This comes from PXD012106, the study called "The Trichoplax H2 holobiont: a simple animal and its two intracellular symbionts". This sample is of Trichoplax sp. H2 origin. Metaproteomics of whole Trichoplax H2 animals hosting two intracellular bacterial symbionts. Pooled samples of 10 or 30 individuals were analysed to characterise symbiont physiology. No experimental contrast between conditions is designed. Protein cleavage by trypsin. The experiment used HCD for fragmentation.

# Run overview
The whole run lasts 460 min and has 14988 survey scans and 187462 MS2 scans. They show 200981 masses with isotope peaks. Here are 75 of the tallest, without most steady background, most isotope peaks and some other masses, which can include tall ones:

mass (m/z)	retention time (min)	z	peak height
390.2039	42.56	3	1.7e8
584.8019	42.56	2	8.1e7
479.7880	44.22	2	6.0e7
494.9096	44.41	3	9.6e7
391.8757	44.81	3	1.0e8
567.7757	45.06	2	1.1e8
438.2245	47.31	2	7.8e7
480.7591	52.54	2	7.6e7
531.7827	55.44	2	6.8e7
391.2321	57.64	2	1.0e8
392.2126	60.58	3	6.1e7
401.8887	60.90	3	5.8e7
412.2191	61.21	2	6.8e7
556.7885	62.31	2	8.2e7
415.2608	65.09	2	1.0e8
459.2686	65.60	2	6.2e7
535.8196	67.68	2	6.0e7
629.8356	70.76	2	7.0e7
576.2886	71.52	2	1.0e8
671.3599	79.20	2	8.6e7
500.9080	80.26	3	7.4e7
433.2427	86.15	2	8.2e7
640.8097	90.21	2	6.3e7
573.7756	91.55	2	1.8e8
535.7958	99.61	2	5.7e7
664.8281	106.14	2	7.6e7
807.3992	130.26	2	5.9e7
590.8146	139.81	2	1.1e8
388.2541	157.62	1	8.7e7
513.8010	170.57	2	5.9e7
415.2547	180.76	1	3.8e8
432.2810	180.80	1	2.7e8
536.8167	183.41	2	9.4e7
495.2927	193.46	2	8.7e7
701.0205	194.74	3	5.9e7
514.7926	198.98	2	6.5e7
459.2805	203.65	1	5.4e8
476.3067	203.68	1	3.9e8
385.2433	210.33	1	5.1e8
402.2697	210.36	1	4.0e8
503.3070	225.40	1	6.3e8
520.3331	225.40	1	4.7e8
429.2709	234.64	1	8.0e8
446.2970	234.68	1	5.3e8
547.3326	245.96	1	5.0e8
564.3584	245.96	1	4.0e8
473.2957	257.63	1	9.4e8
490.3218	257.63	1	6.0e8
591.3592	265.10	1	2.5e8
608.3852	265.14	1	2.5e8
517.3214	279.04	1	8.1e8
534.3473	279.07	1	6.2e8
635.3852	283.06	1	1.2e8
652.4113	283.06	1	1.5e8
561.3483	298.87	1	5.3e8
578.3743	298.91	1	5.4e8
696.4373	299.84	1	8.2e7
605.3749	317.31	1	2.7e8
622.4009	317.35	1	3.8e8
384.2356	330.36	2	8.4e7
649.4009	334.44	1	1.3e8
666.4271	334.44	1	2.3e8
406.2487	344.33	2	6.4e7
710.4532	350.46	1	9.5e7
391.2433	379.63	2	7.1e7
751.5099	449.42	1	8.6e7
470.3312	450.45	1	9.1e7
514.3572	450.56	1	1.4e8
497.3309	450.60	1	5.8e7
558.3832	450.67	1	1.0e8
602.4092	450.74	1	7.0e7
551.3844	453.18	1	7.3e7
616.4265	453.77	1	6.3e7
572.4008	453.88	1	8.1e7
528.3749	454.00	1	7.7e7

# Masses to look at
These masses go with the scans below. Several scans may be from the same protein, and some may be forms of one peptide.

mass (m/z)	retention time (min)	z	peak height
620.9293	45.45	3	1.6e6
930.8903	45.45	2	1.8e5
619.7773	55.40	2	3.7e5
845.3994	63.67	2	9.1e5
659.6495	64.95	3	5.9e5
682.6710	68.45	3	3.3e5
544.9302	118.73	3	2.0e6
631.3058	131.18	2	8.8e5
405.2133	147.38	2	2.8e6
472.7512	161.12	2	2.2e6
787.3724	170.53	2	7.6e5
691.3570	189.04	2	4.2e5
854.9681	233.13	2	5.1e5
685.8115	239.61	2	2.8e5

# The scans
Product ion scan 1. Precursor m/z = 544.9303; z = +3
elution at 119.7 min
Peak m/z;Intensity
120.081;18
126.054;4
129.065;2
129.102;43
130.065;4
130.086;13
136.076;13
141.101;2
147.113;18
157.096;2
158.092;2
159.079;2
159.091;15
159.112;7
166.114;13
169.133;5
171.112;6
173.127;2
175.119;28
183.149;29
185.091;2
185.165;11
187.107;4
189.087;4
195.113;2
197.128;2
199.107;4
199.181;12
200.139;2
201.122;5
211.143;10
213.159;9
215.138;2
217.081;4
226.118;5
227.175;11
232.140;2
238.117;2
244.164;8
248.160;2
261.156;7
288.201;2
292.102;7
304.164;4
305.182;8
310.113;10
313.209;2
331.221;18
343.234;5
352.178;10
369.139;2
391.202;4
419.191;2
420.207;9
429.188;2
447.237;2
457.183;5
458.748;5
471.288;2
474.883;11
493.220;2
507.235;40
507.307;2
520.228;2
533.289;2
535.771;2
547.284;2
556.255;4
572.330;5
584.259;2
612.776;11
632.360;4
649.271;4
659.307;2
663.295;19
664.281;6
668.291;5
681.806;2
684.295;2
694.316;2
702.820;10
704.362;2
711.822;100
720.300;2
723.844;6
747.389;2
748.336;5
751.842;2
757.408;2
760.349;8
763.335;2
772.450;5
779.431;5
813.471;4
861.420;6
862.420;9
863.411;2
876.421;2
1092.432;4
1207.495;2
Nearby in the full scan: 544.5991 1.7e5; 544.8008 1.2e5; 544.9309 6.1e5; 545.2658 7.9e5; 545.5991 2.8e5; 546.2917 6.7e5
Marked peaks: 175.119 is y1; 331.221 is y2; 166.114 is y2++; 352.178 is y5++; 584.259 is y8++; 612.776 is y9++; 663.295 is y10++; 711.822 is y11++; 474.883 is y11+++; 760.349 is y12++; 507.235 is y12+++; 211.143 is b2; 158.092 is y1-NH3; 313.209 is y2-H2O; 1207.495 is y9-NH3; 702.820 is y11-H2O++; 751.842 is y12-NH3++; 183.149 is a2; 419.191 is internal PTGY; 720.300 is internal PTGYWD; 136.076 is immonium Y; 159.091 is immonium W
Possible peptides:
#1 LPPTGYWDEQDRR - confident

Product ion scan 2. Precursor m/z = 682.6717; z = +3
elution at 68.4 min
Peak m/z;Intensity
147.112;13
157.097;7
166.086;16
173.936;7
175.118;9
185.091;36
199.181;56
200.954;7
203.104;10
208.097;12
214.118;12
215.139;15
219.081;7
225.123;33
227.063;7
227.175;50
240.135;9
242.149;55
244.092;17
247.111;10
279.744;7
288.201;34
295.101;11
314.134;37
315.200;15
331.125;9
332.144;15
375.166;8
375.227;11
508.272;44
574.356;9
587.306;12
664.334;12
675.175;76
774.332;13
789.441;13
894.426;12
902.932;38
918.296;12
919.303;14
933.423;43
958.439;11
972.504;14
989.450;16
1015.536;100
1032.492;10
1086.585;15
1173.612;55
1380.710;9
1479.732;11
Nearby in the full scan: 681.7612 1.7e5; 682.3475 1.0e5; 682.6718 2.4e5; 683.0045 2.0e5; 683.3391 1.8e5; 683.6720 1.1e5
Marked peaks: 147.112 is y1; 375.227 is y3; 574.356 is y5; 789.441 is y7; 1015.536 is y9; 508.272 is y9++; 1086.585 is y10; 1173.612 is y11; 587.306 is y11++; 902.932 is y17++; 242.149 is b2; 774.332 is b7; 894.426 is y17-NH3++; 958.439 is y18-NH3++; 225.123 is b2-NH3; 214.118 is internal NV; 244.092 is internal QD; 331.125 is internal QDS
Possible peptides:
#1 IQDSSENVSAPENTAKVEK - confident

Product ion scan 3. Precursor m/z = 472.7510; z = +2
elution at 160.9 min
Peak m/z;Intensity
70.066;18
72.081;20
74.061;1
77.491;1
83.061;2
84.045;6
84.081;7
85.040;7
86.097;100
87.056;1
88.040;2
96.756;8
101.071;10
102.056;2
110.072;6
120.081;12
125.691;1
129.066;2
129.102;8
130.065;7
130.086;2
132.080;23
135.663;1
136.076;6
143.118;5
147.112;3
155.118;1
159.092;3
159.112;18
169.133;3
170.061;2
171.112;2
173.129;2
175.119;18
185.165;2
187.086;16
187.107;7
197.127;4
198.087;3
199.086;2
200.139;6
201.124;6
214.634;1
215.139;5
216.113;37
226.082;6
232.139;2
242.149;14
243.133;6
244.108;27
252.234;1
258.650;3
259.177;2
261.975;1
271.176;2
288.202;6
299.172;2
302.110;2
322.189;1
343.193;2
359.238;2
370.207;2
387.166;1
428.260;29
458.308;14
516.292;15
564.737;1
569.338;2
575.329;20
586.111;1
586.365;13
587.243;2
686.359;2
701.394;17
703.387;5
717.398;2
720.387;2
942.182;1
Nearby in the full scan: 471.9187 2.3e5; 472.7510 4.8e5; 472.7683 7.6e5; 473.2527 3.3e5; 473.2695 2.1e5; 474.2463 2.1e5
Marked peaks: 175.119 is y1; 288.202 is y2; 458.308 is y4; 586.365 is y5; 701.394 is y6; 244.108 is b2; 271.176 is y2-NH3; 569.338 is y5-NH3; 216.113 is a2; 299.172 is internal QGL; 84.045 is immonium Q-NH3; 86.097 is immonium L/I; 88.040 is immonium D; 101.071 is immonium Q; 159.092 is immonium W
Possible peptides:
#1 GWDQGLLR - confident

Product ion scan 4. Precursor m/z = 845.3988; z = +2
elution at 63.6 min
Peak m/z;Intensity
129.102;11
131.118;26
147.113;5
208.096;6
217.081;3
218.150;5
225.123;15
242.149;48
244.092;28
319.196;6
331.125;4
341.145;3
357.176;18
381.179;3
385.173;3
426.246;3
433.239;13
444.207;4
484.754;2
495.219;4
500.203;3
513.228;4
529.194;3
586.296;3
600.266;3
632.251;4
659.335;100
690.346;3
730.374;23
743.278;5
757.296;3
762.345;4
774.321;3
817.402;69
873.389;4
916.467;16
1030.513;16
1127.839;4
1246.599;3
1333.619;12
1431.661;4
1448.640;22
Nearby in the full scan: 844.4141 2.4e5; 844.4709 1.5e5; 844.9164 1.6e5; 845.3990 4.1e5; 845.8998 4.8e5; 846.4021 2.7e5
Compared with scan 2, the neutral mass is about 356.21 Da lighter. The peaks in common include that scan's b2, b7 and y1. Shifted by that mass: scan 2's y5 to 218.150 (y2 here), y7 to 433.239 (y4 here), y9 to 659.335 (y6 here), y10 to 730.374 (y7 here), y11 to 817.402 (y8 here).
Marked peaks: 147.113 is y1; 218.150 is y2; 319.196 is y3; 433.239 is y4; 659.335 is y6; 730.374 is y7; 817.402 is y8; 916.467 is y9; 1030.513 is y10; 1246.599 is y12; 1333.619 is y13; 1448.640 is y14; 242.149 is b2; 357.176 is b3; 444.207 is b4; 774.321 is b7; 873.389 is b8; 129.102 is y1-H2O; 225.123 is b2-NH3; 513.228 is b5-H2O; 757.296 is b7-NH3; 217.081 is internal SE; 244.092 is internal QD; 331.125 is internal QDS; 341.145 is internal PEN; 385.173 is internal SAPE
Possible peptides:
#1 IQDSSENVSAPENTAK - confident

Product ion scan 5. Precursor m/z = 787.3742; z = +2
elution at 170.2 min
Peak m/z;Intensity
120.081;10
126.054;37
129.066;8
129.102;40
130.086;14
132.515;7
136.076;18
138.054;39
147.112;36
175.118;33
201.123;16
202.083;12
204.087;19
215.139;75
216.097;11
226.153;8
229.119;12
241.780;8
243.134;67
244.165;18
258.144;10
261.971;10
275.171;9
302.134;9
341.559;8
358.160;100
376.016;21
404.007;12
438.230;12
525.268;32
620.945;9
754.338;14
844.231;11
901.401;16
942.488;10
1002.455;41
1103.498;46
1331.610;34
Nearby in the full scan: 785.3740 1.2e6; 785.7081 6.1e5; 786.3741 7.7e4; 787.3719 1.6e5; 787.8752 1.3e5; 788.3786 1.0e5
Marked peaks: 147.112 is y1; 275.171 is y2; 438.230 is y3; 525.268 is y4; 754.338 is y6; 901.401 is y7; 1002.455 is y8; 1103.498 is y9; 1331.610 is y11; 243.134 is b2; 358.160 is b3; 129.102 is y1-H2O; 130.086 is y1-NH3; 258.144 is y2-NH3; 215.139 is a2; 201.123 is internal DL-CO; 229.119 is internal DL; 120.081 is immonium F; 136.076 is immonium Y
Possible peptides:
#1 LEDLTTFNDSYQK - confident

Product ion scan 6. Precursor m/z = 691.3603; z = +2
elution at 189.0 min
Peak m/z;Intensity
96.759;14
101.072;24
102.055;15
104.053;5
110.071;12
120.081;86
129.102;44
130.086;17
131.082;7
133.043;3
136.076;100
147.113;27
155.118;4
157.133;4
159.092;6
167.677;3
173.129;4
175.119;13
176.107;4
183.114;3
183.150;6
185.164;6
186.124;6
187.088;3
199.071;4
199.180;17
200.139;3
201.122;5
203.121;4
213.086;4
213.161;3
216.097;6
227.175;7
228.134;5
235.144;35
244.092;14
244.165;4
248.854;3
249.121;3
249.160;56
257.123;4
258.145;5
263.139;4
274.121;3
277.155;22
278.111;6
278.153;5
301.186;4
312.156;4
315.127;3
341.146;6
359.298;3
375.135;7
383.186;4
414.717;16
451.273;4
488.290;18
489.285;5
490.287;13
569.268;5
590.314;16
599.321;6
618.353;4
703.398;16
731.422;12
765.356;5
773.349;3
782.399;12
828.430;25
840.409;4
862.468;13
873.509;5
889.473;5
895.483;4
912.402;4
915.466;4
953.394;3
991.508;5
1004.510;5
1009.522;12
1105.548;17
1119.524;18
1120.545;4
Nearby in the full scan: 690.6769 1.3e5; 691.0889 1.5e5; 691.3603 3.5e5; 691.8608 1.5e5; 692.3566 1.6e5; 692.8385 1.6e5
Marked peaks: 147.113 is y1; 490.287 is y4; 618.353 is y5; 731.422 is y6; 862.468 is y7; 991.508 is y8; 1105.548 is y9; 277.155 is b2; 129.102 is y1-H2O; 130.086 is y1-NH3; 258.145 is y2-H2O; 249.160 is a2; 375.135 is internal NEM; 101.072 is immonium Q; 102.055 is immonium E; 104.053 is immonium M; 136.076 is immonium Y
Possible peptides:
#1 IYNEMLQTIEK - probable

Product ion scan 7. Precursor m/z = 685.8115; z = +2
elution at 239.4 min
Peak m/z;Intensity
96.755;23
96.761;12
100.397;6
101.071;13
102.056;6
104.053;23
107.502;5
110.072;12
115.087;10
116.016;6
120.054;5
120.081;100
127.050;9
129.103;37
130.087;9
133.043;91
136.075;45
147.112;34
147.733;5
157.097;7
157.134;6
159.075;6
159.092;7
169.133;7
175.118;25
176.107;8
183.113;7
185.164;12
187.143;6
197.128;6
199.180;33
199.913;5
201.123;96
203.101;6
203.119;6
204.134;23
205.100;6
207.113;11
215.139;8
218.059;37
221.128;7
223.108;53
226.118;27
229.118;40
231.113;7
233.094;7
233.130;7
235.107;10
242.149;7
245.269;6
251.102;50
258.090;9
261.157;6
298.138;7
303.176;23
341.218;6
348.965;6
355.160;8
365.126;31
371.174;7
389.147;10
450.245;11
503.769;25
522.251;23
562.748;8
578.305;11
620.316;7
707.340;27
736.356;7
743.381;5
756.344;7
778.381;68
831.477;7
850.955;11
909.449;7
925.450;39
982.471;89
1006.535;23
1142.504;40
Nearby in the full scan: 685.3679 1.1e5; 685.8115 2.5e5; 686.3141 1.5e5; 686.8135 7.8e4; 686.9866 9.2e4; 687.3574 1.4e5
Marked peaks: 175.118 is y1; 303.176 is y3; 450.245 is y4; 578.305 is y5; 707.340 is y6; 778.381 is y7; 925.450 is y8; 982.471 is y9; 1142.504 is y10; 229.118 is b2; 389.147 is b3; 562.748 is y10-H2O++; 201.123 is a2; 365.126 is internal C(+57.02)GF; 101.071 is immonium Q; 102.056 is immonium E; 120.081 is immonium F; 133.043 is immonium C(cam)
Possible peptides:
#1 DLC(+57.02)GFAEQFGAR - confident

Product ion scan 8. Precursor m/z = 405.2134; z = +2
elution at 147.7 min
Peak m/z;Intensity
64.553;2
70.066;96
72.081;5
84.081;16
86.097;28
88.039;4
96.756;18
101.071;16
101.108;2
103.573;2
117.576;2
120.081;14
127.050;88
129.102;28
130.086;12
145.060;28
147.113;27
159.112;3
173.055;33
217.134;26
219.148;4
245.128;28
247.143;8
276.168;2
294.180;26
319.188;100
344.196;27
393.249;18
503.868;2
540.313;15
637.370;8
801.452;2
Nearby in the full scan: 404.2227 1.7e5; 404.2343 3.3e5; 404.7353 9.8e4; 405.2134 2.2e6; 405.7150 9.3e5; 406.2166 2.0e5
Marked peaks: 147.113 is y1; 294.180 is y2; 393.249 is y3; 540.313 is y4; 637.370 is y5; 319.188 is y5++; 173.055 is b2; 129.102 is y1-H2O; 130.086 is y1-NH3; 276.168 is y2-H2O; 145.060 is a2; 217.134 is internal PF-CO; 219.148 is internal FV-CO; 245.128 is internal PF; 247.143 is internal FV; 344.196 is internal PFV; 70.066 is immonium P; 72.081 is immonium V; 84.081 is immonium K-NH3; 88.039 is immonium D; 101.108 is immonium K; 120.081 is immonium F
Possible peptides:
#1 GDPFVFK - confident

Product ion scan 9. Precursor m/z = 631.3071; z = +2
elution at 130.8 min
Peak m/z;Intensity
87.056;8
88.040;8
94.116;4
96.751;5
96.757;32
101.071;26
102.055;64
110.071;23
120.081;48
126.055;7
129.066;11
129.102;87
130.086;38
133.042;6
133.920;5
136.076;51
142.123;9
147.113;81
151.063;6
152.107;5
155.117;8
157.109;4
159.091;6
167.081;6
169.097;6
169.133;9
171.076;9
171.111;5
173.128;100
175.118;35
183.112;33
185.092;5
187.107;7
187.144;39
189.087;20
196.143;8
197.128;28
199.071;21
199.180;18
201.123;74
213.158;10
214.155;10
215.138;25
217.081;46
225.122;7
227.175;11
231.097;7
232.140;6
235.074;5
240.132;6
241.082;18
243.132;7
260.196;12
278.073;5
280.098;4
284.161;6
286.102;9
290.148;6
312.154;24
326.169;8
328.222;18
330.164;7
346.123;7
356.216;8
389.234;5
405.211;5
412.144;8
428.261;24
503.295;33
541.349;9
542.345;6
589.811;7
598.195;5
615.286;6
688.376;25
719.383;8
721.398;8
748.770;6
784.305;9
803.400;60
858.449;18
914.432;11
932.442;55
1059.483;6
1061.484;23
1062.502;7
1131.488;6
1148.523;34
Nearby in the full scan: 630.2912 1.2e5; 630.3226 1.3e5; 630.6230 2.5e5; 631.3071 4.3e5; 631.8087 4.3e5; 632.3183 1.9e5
Marked peaks: 147.113 is y1; 260.196 is y2; 503.295 is y4; 688.376 is y6; 803.400 is y7; 932.442 is y8; 1061.484 is y9; 1148.523 is y10; 201.123 is b2; 330.164 is b3; 129.102 is y1-H2O; 130.086 is y1-NH3; 428.261 is y3-H2O; 914.432 is y8-H2O; 1131.488 is y10-NH3; 183.112 is b2-H2O; 312.154 is b3-H2O; 173.128 is a2; 346.123 is internal SEE; 88.040 is immonium D; 101.071 is immonium Q; 102.055 is immonium E; 159.091 is immonium W
Possible peptides:
#1 LSEEDGQGWIK - confident

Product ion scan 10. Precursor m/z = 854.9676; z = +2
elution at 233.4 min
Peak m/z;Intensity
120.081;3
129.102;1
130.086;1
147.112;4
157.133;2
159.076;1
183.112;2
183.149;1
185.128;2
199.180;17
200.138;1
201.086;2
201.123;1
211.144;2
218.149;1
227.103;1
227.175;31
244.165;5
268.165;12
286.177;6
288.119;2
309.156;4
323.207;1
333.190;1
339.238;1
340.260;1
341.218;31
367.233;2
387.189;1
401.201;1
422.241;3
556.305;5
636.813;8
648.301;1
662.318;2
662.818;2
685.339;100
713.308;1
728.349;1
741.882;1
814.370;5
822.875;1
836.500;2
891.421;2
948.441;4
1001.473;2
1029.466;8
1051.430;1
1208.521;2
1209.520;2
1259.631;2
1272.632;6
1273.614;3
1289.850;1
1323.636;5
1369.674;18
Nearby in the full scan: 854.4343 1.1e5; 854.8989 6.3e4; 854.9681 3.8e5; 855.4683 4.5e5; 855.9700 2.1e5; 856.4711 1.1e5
Marked peaks: 147.112 is y1; 244.165 is y2; 341.218 is y3; 556.305 is y6; 891.421 is y9; 948.441 is y10; 636.813 is y13++; 1369.674 is y14; 685.339 is y14++; 741.882 is y15++; 227.175 is b2; 340.260 is b3; 129.102 is y1-H2O; 130.086 is y1-NH3; 323.207 is y3-H2O; 199.180 is a2; 183.149 is internal IP-CO; 211.144 is internal IP; 309.156 is internal PPN; 422.241 is internal IPPN
Possible peptides:
#1 LIIPPNLGYGDSGAPPK - confident

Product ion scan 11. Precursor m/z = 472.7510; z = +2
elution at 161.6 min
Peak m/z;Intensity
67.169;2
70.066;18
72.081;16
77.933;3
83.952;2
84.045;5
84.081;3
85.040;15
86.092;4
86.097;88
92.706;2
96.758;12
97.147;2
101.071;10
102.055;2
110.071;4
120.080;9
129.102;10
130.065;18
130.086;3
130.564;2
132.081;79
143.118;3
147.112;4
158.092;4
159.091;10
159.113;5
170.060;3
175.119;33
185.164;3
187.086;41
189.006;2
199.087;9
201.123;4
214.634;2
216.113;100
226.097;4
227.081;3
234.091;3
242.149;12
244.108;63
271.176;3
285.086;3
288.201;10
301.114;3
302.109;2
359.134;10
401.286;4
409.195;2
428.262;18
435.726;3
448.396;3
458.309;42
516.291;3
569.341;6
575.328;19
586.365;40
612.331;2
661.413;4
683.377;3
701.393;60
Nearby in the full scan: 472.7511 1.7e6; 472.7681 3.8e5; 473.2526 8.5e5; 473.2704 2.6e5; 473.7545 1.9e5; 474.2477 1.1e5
Same precursor as scan 3. Recurring here: that scan's b2, y1, y2, y4, y5 and y6.
Marked peaks: 175.119 is y1; 288.201 is y2; 401.286 is y3; 458.309 is y4; 586.365 is y5; 701.393 is y6; 244.108 is b2; 359.134 is b3; 158.092 is y1-NH3; 271.176 is y2-NH3; 569.341 is y5-NH3; 683.377 is y6-H2O; 435.726 is y7-NH3++; 226.097 is b2-H2O; 216.113 is a2; 301.114 is internal DQG; 84.045 is immonium Q-NH3; 86.097 is immonium L/I; 101.071 is immonium Q; 159.091 is immonium W
Possible peptides:
#1 GWDQGLLR - confident

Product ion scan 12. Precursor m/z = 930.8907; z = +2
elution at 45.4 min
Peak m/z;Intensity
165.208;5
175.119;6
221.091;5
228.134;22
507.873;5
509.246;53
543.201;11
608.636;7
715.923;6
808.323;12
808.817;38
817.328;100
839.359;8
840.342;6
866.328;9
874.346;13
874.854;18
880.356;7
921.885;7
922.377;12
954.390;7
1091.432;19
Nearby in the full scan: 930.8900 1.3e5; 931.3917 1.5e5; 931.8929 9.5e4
Marked peaks: 175.119 is y1; 509.246 is y4; 839.359 is y7; 954.390 is y8; 817.328 is y14++; 874.346 is y15++; 228.134 is b2; 808.323 is y14-H2O++; 808.817 is y14-NH3++; 921.885 is precursor-H2O++; 922.377 is precursor-NH3++; 221.091 is internal GY; 543.201 is internal PSNED; 874.854 is y15++ isotope
Possible peptides:
#1 INPSNEDHDTNDGYNR - probable

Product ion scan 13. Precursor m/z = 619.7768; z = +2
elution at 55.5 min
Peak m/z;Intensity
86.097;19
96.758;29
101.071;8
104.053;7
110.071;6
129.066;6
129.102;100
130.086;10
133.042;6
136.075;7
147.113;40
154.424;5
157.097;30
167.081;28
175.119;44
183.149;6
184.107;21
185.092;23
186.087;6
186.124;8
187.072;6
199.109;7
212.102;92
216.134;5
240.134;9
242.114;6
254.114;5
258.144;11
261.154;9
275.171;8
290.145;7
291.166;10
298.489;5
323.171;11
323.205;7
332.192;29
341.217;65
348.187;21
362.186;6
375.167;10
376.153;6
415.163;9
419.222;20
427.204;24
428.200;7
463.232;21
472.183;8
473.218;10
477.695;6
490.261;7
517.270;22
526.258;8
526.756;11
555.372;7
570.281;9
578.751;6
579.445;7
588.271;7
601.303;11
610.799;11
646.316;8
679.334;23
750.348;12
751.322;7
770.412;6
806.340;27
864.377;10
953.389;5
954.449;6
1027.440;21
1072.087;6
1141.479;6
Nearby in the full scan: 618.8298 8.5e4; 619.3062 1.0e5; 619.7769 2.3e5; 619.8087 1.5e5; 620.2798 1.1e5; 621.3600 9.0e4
Marked peaks: 147.113 is y1; 261.154 is y2; 348.187 is y3; 419.222 is y4; 490.261 is y5; 750.348 is y7; 864.377 is y8; 1027.440 is y9; 1141.479 is y10; 212.102 is b2; 375.167 is b3; 129.102 is y1-H2O; 130.086 is y1-NH3; 601.303 is y6-H2O; 472.183 is b4-NH3; 184.107 is a2; 104.053 is immonium M; 136.075 is immonium Y
Possible peptides:
#1 PNYNMEAASNK - confident

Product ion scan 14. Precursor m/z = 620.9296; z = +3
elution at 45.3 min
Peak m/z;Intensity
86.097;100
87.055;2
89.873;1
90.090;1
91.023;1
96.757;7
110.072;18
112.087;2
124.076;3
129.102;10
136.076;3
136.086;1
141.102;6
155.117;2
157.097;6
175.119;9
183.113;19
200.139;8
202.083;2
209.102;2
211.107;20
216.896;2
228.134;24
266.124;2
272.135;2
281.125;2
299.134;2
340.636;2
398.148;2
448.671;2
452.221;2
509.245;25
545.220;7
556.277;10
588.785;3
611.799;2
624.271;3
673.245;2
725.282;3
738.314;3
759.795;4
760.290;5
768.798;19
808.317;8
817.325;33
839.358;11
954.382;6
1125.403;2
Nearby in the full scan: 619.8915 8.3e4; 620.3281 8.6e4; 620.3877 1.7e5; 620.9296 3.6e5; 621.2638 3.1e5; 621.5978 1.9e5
Same neutral mass as scan 12, in a different charge state and at about the same time. Shared peaks include scan 12's b2, y1, y4, y7, y8 and y14++.
Marked peaks: 175.119 is y1; 452.221 is y3; 509.245 is y4; 624.271 is y5; 738.314 is y6; 839.358 is y7; 954.382 is y8; 725.282 is y12++; 768.798 is y13++; 817.325 is y14++; 545.220 is y14+++; 228.134 is b2; 272.135 is y2-NH3; 759.795 is y13-H2O++; 760.290 is y13-NH3++; 808.317 is y14-H2O++; 211.107 is b2-NH3; 200.139 is a2; 202.083 is internal SN; 281.125 is internal NPS-H2O; 299.134 is internal NPS; 86.097 is immonium L/I; 87.055 is immonium N; 110.072 is immonium H; 112.087 is immonium R-NH3; 136.076 is immonium Y
Possible peptides:
#1 INPSNEDHDTNDGYNR - confident

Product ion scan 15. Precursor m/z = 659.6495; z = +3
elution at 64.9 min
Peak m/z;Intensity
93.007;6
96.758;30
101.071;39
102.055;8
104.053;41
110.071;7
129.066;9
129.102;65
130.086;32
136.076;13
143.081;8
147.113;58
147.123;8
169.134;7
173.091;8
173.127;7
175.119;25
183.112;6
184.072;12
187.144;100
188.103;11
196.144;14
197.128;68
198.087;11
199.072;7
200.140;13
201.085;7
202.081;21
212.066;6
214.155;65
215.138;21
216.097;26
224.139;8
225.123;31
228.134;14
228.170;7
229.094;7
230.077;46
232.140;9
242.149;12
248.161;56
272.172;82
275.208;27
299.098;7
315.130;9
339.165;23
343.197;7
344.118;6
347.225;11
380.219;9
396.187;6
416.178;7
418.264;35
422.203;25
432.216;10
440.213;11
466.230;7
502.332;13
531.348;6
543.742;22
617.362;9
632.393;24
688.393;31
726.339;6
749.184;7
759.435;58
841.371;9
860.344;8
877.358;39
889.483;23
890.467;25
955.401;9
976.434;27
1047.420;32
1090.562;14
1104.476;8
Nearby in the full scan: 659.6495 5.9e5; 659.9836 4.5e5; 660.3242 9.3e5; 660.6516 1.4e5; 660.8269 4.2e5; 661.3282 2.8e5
Marked peaks: 147.113 is y1; 275.208 is y2; 502.332 is y4; 617.362 is y5; 688.393 is y6; 759.435 is y7; 380.219 is y7++; 890.467 is y8; 242.149 is b2; 129.102 is y1-H2O; 130.086 is y1-NH3; 224.139 is b2-H2O; 225.123 is b2-NH3; 339.165 is b3-NH3; 440.213 is b4-NH3; 726.339 is b7-H2O; 841.371 is b8-H2O; 955.401 is b9-H2O; 101.071 is a1; 214.155 is a2; 315.130 is internal ADQ; 416.178 is internal NTAE; 102.055 is immonium E; 104.053 is immonium M
Possible peptides:
#1 QLNTAESDNNMAADQVKK - probable
Probable co-eluting peptide: NDNSEQTIAVTK, charge 2, m/z 660.32; its peaks: 230.077 is b2; 248.161 is y2; 344.118 is b3; 347.225 is y3; 418.264 is y4; 531.348 is y5; 632.393 is y6; 1090.562 is y10

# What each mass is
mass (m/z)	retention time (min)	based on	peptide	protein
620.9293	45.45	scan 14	INPSNEDHDTNDGYNR	SH3 domain-containing protein (B3S5Q2)
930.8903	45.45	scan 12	INPSNEDHDTNDGYNR	SH3 domain-containing protein (B3S5Q2)
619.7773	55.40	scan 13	PNYNMEAASNK	SH3 domain-containing protein (B3S5Q2)
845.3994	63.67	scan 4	IQDSSENVSAPENTAK	SH3 domain-containing protein (B3S5Q2)
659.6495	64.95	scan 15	QLNTAESDNNMAADQVKK	SH3 domain-containing protein (B3S5Q2)
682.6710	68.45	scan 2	IQDSSENVSAPENTAKVEK	SH3 domain-containing protein (B3S5Q2)
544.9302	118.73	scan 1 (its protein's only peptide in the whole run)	LPPTGYWDEQDRR	NADH dehydrogenase [ubiquinone] 1 beta subcomplex subunit 8, mitochondrial (B3RRM7) (rests on one peptide)
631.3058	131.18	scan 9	LSEEDGQGWIK	SH3 domain-containing protein (B3S5Q2)
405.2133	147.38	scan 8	GDPFVFK	peptidylprolyl isomerase (B3S0R8)
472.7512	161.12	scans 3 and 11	GWDQGLLR	peptidylprolyl isomerase (B3S0R8)
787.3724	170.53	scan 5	LEDLTTFNDSYQK	SH3 domain-containing protein (B3S5Q2)
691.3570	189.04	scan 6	IYNEMLQTIEK	SH3 domain-containing protein (B3S5Q2)
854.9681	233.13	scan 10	LIIPPNLGYGDSGAPPK	peptidylprolyl isomerase (B3S0R8)
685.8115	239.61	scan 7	DLC(+57.02)GFAEQFGAR	SH3 domain-containing protein (B3S5Q2)

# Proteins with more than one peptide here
- Scans 2, 4, 5, 6, 7, 9, 12, 13, 14 and 15: 9 peptides of SH3 domain-containing protein (TRIADDRAFT_50721, B3S5Q2, Trichoplax adhaerens). These scans cover residues 2-12, 181-198, 221-233, 275-285, 291-302, 331-365 and 412-422 of its 440 residues.
- Scans 3, 8, 10 and 11: 3 peptides of peptidylprolyl isomerase (TRIADDRAFT_63310, B3S0R8, Trichoplax adhaerens). These scans cover residues 73-79, 88-95 and 104-120 of its 142 residues.